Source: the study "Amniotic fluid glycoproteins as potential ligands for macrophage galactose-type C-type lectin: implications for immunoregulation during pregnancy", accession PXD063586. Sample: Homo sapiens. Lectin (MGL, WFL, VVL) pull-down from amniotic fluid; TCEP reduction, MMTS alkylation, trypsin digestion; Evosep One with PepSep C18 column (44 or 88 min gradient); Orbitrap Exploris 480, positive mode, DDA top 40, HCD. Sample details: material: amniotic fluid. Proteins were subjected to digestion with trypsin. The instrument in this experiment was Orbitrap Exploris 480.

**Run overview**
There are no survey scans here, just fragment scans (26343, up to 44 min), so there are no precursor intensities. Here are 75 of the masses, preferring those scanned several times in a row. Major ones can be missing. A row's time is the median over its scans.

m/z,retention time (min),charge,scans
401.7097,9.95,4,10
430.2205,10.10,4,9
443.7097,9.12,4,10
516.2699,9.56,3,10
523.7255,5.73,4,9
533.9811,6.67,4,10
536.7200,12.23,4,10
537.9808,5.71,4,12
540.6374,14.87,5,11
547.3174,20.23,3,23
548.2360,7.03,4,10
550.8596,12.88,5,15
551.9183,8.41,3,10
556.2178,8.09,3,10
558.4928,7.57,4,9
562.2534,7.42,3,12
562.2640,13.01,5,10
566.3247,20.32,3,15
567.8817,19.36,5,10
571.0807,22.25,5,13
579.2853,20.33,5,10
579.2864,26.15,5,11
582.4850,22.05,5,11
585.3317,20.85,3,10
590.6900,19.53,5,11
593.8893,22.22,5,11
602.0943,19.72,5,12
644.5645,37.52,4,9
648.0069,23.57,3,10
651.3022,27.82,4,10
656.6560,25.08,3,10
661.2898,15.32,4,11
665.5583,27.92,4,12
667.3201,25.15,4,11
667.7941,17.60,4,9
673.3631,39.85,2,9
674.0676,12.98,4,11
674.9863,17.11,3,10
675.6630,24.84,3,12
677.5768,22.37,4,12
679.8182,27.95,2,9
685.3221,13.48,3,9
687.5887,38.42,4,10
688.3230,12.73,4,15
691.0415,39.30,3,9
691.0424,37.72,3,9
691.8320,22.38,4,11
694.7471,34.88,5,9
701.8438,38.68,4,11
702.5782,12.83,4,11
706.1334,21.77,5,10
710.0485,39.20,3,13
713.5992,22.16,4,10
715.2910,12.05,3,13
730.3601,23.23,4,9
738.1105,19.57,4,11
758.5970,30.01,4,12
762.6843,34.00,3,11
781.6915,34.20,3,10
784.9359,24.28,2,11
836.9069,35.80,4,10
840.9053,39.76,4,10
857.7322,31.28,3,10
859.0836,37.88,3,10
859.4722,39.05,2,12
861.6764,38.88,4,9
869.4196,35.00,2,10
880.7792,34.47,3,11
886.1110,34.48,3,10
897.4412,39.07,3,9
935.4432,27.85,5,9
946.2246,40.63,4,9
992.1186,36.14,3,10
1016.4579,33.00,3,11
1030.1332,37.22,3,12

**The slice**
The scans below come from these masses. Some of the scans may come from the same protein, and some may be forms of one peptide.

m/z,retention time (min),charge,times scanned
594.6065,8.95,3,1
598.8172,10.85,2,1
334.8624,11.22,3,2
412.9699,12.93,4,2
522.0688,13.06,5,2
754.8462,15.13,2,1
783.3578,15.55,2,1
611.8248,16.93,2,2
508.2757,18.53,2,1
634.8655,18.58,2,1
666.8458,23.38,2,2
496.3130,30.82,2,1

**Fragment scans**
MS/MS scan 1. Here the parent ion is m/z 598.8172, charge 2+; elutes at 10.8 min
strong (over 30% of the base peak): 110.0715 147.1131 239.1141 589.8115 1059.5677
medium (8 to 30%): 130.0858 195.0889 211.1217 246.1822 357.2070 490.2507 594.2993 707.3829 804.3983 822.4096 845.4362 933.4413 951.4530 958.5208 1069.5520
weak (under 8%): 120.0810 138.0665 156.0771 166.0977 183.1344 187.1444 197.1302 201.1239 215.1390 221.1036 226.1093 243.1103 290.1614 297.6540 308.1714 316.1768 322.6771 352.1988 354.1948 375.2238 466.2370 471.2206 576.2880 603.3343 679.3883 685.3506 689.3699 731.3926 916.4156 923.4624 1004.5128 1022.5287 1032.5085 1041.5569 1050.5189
Sequence: HTLNQIDEVK
Confidence: very strong
Lower-ranked matches: none
Identified fragments:
110.0715,imm H
130.0858,y1-NH3
147.1131,y1
187.1444,int. TL-CO
197.1302,int. TL-H2O
211.1217,a2
215.1390,int. TL
221.1036,b2-H2O
239.1141,b2
243.1103,int. NQ
246.1822,y2
297.6540,b5^2+
352.1988,b3
354.1948,b6^2+
375.2238,y3
466.2370,b4
471.2206,int. NQID
490.2507,y4
576.2880,b5-H2O
589.8115,parent-H2O^2+
594.2993,b5
603.3343,y5
679.3883,a6
689.3699,b6-H2O
707.3829,b6
731.3926,y6
804.3983,b7-H2O
822.4096,b7
845.4362,y7
923.4624,a8
933.4413,b8-H2O
951.4530,b8
958.5208,y8
1022.5287,a9
1032.5085,b9-H2O
1041.5569,y9-H2O
1050.5189,b9
1059.5677,y9

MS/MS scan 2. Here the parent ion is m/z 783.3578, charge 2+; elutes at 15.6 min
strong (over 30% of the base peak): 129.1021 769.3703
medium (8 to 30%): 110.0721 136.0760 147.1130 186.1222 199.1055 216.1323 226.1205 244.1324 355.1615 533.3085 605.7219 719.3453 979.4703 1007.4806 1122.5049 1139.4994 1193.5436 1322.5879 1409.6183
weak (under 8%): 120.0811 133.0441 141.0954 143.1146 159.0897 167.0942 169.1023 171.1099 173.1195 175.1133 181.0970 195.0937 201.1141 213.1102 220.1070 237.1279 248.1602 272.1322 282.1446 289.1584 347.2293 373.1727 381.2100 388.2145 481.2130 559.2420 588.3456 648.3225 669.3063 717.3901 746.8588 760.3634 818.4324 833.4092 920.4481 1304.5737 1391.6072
Sequence: [Carbamidomethyl]-VSEADSSNADWVTK
Confidence: moderate
Lower-ranked matches: none
Identified fragments:
129.1021,a1
147.1130,y1
159.0897,imm W
216.1323,a2
226.1205,b2-H2O
244.1324,b2
248.1602,y2
347.2293,y3
355.1615,b3-H2O
373.1727,b3
533.3085,y4
559.2420,b5
833.4092,y7
920.4481,y8
1007.4806,y9
1122.5049,y10
1193.5436,y11
1304.5737,y12-H2O
1322.5879,y12
1391.6072,y13-H2O
1409.6183,y13

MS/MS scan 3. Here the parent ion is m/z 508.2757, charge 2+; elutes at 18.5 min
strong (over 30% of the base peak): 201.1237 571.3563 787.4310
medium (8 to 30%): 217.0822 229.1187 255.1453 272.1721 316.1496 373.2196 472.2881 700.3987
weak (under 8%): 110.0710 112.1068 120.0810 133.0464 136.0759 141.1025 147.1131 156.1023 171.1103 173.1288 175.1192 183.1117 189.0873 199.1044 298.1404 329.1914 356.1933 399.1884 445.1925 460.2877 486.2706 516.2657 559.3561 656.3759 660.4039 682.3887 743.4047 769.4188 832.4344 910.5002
Sequence: DISEVVTPR
Confidence: very strong
Lower-ranked matches: none
Identified fragments:
175.1192,y1
189.0873,int. SE-CO
201.1237,a2
217.0822,int. SE
229.1187,b2
255.1453,y2-NH3
272.1721,y2
298.1404,b3-H2O
316.1496,b3
356.1933,y3-NH3
373.2196,y3
445.1925,b4
472.2881,y4
571.3563,y5
682.3887,y6-H2O
700.3987,y6
769.4188,y7-H2O
787.4310,y7

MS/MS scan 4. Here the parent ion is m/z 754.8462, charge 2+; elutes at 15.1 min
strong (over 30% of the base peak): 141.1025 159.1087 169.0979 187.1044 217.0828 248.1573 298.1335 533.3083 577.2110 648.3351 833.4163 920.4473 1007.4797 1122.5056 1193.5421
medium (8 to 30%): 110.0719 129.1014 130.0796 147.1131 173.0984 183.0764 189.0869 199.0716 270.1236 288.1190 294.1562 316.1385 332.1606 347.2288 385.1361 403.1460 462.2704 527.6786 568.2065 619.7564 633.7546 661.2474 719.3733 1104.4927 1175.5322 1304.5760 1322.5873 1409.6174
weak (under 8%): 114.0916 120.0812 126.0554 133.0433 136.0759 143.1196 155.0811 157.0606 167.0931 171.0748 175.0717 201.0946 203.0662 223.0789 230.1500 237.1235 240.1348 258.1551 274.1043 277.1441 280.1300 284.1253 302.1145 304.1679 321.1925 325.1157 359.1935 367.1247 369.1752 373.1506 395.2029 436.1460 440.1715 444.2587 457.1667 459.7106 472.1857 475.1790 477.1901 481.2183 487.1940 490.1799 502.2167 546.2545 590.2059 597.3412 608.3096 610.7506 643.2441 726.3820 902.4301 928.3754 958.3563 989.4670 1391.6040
Sequence: VSEADSSNADWVTK
Confidence: very strong
Lower-ranked matches: none
Identified fragments:
129.1014,y1-H2O
147.1131,y1
157.0606,int. SS-H2O
169.0979,b2-H2O
175.0717,int. SS
189.0869,int. SE-CO
199.0716,int. SE-H2O
203.0662,int. DS
217.0828,int. SE
230.1500,y2-H2O
248.1573,y2
274.1043,int. ADS
288.1190,int. SEA
302.1145,int. DW
347.2288,y3
369.1752,b4-H2O
373.1506,int. ADW
403.1460,int. SEAD
487.1940,int. NADW
502.2167,b5
533.3083,y4
648.3351,y5
719.3733,y6
833.4163,y7
902.4301,y8-H2O
920.4473,y8
989.4670,y9-H2O
1007.4797,y9
1104.4927,y10-H2O
1122.5056,y10
1175.5322,y11-H2O
1193.5421,y11
1304.5760,y12-H2O
1322.5873,y12
1391.6040,y13-H2O
1409.6174,y13

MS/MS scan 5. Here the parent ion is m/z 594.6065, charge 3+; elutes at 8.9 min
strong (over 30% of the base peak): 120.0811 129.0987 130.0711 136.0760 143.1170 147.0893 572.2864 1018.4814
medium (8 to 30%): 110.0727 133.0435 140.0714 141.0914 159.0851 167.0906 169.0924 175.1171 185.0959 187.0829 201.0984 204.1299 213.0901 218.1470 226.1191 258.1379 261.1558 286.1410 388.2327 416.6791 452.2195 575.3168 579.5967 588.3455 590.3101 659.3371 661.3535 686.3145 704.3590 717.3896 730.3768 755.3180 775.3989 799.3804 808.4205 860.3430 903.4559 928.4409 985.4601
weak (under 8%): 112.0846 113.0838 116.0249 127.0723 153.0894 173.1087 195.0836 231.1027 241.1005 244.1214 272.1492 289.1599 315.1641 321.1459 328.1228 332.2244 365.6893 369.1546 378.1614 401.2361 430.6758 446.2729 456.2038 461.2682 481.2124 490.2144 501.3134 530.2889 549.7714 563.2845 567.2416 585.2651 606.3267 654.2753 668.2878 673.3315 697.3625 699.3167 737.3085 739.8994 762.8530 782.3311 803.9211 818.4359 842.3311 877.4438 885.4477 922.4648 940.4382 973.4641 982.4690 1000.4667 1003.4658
Sequence: not identified

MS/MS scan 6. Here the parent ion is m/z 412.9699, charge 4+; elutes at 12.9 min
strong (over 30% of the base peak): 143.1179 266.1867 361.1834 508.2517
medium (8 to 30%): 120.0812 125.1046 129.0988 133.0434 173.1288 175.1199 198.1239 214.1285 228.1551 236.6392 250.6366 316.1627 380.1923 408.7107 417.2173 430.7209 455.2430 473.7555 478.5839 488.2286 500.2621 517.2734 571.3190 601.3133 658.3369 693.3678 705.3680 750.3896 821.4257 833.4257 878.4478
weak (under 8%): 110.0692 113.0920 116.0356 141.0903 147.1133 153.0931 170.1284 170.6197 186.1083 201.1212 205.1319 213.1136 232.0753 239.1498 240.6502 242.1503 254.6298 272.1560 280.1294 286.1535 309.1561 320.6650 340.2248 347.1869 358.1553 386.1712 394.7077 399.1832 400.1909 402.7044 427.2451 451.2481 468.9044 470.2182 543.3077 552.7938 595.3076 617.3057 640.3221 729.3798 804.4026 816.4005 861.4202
Sequence: unknown

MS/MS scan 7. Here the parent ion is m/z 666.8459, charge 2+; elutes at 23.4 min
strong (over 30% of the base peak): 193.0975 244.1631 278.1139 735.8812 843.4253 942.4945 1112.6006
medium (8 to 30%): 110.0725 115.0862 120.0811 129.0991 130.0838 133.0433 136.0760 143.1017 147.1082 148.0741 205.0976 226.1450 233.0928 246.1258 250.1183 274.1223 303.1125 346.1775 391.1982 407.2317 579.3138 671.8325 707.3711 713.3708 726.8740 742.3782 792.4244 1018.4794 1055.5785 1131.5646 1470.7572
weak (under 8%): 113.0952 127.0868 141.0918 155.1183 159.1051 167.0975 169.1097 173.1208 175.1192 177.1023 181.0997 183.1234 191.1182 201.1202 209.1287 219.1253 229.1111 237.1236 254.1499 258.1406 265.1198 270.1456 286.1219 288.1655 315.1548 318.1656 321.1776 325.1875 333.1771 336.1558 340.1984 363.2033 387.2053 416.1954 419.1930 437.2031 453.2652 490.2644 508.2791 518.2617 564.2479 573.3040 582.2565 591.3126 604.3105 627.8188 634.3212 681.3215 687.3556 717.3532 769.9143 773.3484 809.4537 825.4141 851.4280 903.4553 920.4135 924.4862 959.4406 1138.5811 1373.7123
Sequence: [Carbamidomethyl]-YGLVTYATYPK
Confidence: strong
Lower-ranked matches: none
Identified fragments:
136.0760,imm Y
193.0975,a1
237.1236,int. TY-CO
244.1631,y2
250.1183,a2
265.1198,int. TY
278.1139,b2
336.1558,int. TYA
363.2033,a3
391.1982,b3
407.2317,y3
437.2031,int. TYAT
490.2644,b4
508.2791,y4
573.3040,b5-H2O
579.3138,y5
591.3126,b5
742.3782,y6
825.4141,b7
843.4253,y7
924.4862,y8-H2O
942.4945,y8
1055.5785,y9
1112.6006,y10

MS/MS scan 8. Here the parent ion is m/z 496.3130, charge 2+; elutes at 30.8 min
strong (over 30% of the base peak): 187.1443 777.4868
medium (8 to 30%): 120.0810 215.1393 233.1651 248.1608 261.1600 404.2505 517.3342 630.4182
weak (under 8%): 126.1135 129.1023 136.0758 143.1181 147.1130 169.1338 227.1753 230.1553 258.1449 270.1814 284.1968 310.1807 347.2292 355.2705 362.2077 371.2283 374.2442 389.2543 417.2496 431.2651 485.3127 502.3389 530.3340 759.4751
Sequence: TLFLLGVTK
Confidence: very strong
Lower-ranked matches: none
Identified fragments:
120.0810,imm F
129.1023,y1-H2O
147.1130,y1
187.1443,a2
215.1393,b2
227.1753,int. LL
233.1651,int. LF-CO
248.1608,y2
258.1449,int. GVT
261.1600,int. LF
270.1814,int. LGV
284.1968,int. LLG
347.2292,y3
362.2077,b3
371.2283,int. LGVT
374.2442,int. LFL
404.2505,y4
431.2651,int. FLLG
517.3342,y5
630.4182,y6
759.4751,y7-H2O
777.4868,y7

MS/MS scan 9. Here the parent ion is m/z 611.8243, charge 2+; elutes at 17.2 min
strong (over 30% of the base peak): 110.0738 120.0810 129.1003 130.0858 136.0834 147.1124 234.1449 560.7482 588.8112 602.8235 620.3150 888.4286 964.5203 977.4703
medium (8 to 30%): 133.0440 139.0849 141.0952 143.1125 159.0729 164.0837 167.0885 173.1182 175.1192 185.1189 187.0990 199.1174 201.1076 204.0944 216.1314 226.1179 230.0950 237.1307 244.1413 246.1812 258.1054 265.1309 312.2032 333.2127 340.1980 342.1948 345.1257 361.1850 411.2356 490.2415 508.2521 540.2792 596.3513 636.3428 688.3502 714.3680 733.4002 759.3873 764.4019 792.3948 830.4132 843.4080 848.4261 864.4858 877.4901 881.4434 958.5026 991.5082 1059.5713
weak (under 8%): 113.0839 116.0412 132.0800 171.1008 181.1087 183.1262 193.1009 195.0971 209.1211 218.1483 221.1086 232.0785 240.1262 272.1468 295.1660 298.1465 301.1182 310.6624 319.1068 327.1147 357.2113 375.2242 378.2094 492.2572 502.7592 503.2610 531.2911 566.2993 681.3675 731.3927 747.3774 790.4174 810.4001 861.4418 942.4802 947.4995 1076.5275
Relative to scan 1, the neutral mass is about 26.01 Da heavier. Shared peaks include that scan's y1, y2, y3, y4, y6 and y9. Moved by the same mass, divided by the ion's charge: that scan's b2 to 265.1309, b3 to 378.2094, b4 to 492.2572, b5 to 620.3150, b5^2+ to 310.6624.
Sequence: [Delta:H(2)C(2)]-HTLNQIDEVK
Confidence: strong
Lower-ranked matches: none
Identified fragments:
110.0738,imm H
130.0858,y1-NH3
147.1124,y1
164.0837,b1
237.1307,a2
246.1812,y2
265.1309,b2
310.6624,b5^2+
357.2113,y3-H2O
375.2242,y3
378.2094,b3
490.2415,y4
492.2572,b4
602.8235,parent-H2O^2+
620.3150,b5
714.3680,y6-NH3
731.3927,y6
733.4002,b6
830.4132,b7-H2O
848.4261,b7
977.4703,b8
1059.5713,y9
1076.5275,b9

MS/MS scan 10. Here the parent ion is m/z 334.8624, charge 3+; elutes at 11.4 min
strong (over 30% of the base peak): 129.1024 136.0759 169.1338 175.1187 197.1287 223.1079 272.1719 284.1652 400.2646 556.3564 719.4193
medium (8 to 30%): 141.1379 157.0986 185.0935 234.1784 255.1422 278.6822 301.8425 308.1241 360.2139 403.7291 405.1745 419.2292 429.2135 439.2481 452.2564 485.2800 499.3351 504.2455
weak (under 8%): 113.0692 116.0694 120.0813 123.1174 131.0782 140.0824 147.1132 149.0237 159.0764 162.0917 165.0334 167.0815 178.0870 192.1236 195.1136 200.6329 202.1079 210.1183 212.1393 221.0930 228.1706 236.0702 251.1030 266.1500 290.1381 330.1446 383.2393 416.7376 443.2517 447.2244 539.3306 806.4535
Sequence: [Delta:H(2)C(2)]-VASYGVKPR
Confidence: strong
Lower-ranked matches: none
Identified fragments:
129.1024,int. GV-CO
136.0759,imm Y
157.0986,int. GV
159.0764,int. AS
169.1338,a2
175.1187,y1
192.1236,y3-NH3^2+
197.1287,b2
221.0930,int. YG
223.1079,int. SY-CO
228.1706,int. VK
251.1030,int. SY
255.1422,y2-NH3
266.1500,b3-H2O
272.1719,y2
278.6822,y5^2+
308.1241,int. SYG
360.2139,y6^2+
383.2393,y3-NH3
400.2646,y3
403.7291,y7^2+
419.2292,a4
429.2135,b4-H2O
439.2481,y8^2+
447.2244,b4
499.3351,y4
504.2455,b5
539.3306,y5-NH3
556.3564,y5
719.4193,y6
806.4535,y7

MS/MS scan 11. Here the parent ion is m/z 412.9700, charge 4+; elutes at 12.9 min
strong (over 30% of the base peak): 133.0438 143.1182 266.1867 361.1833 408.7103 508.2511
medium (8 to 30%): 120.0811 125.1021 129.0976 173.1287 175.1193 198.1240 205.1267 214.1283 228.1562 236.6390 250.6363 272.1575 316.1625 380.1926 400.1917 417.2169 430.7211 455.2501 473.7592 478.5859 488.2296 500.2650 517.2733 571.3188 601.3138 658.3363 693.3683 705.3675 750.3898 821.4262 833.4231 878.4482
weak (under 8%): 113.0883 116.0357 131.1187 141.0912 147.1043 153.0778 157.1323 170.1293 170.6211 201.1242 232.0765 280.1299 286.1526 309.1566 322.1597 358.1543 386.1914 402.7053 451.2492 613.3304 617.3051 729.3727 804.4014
Sequence: none found

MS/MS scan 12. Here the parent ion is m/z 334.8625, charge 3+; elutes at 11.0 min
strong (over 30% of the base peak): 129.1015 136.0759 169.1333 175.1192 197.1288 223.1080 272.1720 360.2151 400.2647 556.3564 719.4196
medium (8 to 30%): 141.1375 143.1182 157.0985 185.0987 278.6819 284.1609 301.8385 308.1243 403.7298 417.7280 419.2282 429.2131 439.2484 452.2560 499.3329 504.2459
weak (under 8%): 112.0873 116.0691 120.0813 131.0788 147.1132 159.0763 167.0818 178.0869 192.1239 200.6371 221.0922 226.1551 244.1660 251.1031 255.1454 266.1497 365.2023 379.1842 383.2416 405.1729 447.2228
Same precursor as scan 10 and at about the same time. The peaks in common include that scan's y3, y4, y5, y5^2+, y6, y6^2+, y7^2+ and y8^2+.
Sequence: [Delta:H(2)C(2)]-VASYGVKPR
Confidence: strong
Lower-ranked matches: none
Identified fragments:
112.0873,imm R-NH3
129.1015,int. GV-CO
136.0759,imm Y
157.0985,int. GV
159.0763,int. AS
169.1333,a2
175.1192,y1
192.1239,y3-NH3^2+
197.1288,b2
200.6371,y3^2+
221.0922,int. YG
223.1080,int. SY-CO
226.1551,int. KP
251.1031,int. SY
255.1454,y2-NH3
266.1497,b3-H2O
272.1720,y2
278.6819,y5^2+
284.1609,b3
308.1243,int. SYG
360.2151,y6^2+
383.2416,y3-NH3
400.2647,y3
403.7298,y7^2+
419.2282,a4
429.2131,b4-H2O
439.2484,y8^2+
447.2228,b4
499.3329,y4
504.2459,b5
556.3564,y5
719.4196,y6

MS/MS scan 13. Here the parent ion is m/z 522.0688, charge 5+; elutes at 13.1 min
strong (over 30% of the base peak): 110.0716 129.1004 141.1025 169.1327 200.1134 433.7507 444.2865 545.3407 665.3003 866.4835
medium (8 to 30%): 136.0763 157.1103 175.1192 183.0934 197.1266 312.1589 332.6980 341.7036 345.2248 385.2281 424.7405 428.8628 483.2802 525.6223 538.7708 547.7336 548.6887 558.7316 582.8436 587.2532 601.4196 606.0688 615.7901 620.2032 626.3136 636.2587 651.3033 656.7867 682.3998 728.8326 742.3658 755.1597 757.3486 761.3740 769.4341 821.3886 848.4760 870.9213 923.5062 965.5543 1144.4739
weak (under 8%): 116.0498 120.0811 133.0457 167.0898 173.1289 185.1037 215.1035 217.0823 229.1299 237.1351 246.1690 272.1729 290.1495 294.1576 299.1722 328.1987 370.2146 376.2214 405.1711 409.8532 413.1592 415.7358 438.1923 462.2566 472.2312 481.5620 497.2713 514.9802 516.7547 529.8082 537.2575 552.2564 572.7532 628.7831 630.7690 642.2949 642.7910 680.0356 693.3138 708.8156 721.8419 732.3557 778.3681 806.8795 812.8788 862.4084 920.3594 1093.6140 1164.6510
Sequence: KPVD[Carbamidomethyl]EYKDC[Carbamidomethyl]HLAQVPSHTVVAR
Confidence: very weak
Lower-ranked matches: [Carbamidomethyl]-KPVDEYKDC[Carbamidomethyl]HLAQVPSHTVVAR (very weak); K[Carbamidomethyl]PVDEYKDC[Carbamidomethyl]HLAQVPSHTVVAR (very weak); KPVDEYK[Carbamidomethyl]DC[Carbamidomethyl]HLAQVPSHTVVAR (very weak)
Identified fragments for the leading candidate:
110.0716,imm H
136.0763,imm Y
157.1103,y1-H2O
169.1327,int. PV-CO
175.1192,y1
197.1266,int. PV
229.1299,y2-NH3
299.1722,int. AQV
328.1987,y3-NH3
332.6980,y6-H2O^2+
341.7036,y6^2+
345.2248,y3
424.7405,y8-H2O^2+
433.7507,y8^2+
481.5620,b11^3+
483.2802,y9^2+
497.2713,b4
516.7547,b8^2+
545.3407,y5
626.3136,b5
656.7867,b10-NH3^2+
665.3003,b10^2+
682.3998,y6
721.8419,b11^2+
761.3740,y19^3+
769.4341,y7
812.8788,b13-NH3^2+
821.3886,b13^2+
848.4760,y8-H2O
862.4084,b14-NH3^2+
866.4835,y8
870.9213,b14^2+
965.5543,y9
1093.6140,y10
1164.6510,y11

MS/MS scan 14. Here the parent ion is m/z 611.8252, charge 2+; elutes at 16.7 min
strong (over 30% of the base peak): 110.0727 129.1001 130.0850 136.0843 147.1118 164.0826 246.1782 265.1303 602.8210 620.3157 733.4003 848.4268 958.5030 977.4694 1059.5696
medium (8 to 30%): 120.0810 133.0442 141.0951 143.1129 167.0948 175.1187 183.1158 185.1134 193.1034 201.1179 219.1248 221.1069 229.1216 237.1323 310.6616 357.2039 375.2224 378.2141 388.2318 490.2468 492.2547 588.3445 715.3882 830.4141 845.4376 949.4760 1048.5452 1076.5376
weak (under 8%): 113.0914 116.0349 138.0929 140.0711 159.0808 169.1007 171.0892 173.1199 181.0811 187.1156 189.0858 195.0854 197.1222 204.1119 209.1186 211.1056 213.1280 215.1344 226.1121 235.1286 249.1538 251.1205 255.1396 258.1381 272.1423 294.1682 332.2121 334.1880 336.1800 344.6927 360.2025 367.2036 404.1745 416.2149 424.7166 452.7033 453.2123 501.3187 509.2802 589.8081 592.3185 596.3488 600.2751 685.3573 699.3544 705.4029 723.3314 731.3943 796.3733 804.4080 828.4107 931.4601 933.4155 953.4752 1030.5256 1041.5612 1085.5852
Same precursor as scan 9 and at about the same time. Shared peaks include scan 9's b8, b9, y1, y2, y3, y4, y6 and y9.
Sequence: [Delta:H(2)C(2)]-HTLNQIDEVK
Confidence: moderate
Lower-ranked matches: none
Identified fragments:
110.0727,imm H
130.0850,y1-NH3
147.1118,y1
164.0826,b1
237.1323,a2
246.1782,y2
265.1303,b2
310.6616,b5^2+
360.2025,b3-H2O
367.2036,b6^2+
375.2224,y3
378.2141,b3
424.7166,b7^2+
490.2468,y4
492.2547,b4
592.3185,a5
602.8210,parent-H2O^2+
620.3157,b5
705.4029,a6
715.3882,b6-H2O
731.3943,y6
733.4003,b6
828.4107,y7-NH3
830.4141,b7-H2O
845.4376,y7
848.4268,b7
949.4760,a8
977.4694,b8
1041.5612,y9-H2O
1048.5452,a9
1059.5696,y9
1076.5376,b9

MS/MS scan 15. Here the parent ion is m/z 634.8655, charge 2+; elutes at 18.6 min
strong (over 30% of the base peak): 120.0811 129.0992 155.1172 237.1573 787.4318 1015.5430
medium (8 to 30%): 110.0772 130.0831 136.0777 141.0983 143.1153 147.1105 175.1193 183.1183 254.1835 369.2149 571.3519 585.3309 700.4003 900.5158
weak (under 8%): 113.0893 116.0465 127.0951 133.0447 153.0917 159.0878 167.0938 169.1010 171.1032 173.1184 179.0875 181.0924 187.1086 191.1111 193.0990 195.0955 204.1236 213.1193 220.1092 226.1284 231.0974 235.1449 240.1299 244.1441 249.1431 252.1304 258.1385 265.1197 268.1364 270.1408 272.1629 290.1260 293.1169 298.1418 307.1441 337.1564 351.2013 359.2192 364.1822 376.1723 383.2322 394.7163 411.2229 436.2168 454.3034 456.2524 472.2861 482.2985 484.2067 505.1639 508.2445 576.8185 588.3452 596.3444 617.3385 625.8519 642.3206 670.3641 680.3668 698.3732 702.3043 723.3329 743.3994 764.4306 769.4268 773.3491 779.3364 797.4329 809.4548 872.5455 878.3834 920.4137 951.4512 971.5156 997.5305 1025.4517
Sequence: [Delta:H(2)C(2)]-VKDISEVVTPR
Confidence: weak
Lower-ranked matches: none
Identified fragments:
175.1193,y1
237.1573,b2-NH3
254.1835,b2
351.2013,b3-H2O
369.2149,b3
454.3034,a4
472.2861,y4
482.2985,b4
571.3519,y5
680.3668,b6-H2O
698.3732,b6
700.4003,y6
769.4268,y7-H2O
787.4318,y7
900.5158,y8
997.5305,y9-H2O
1015.5430,y9

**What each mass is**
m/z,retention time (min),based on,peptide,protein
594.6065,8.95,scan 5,unlabelled,-
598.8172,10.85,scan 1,HTLNQIDEVK,AHSG
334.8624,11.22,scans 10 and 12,[Delta:H(2)C(2)]-VASYGVKPR,CFB
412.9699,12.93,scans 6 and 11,unlabelled,-
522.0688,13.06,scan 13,KPVD[Carbamidomethyl]EYKDC[Carbamidomethyl]HLAQVPSHTVVAR (only a guess),"TF, if the peptide is right"
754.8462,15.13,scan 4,VSEADSSNADWVTK,CFB
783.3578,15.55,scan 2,[Carbamidomethyl]-VSEADSSNADWVTK (uncertain),"CFB, if the peptide is right"
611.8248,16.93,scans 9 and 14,[Delta:H(2)C(2)]-HTLNQIDEVK,AHSG
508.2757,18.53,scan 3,DISEVVTPR,CFB
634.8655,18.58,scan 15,[Delta:H(2)C(2)]-VKDISEVVTPR (only a guess),"CFB, if the peptide is right"
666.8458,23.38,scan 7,[Carbamidomethyl]-YGLVTYATYPK,CFB
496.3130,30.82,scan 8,TLFLLGVTK,PSG1 (or a close relative)

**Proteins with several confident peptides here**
- Scans 3, 4, 7, 10 and 12: 4 peptides of Complement factor B (CFB, P00751). These scans cover residues 300-319, 324-337 and 671-679 of its 764 residues. Scans 2 and 15 may belong here too.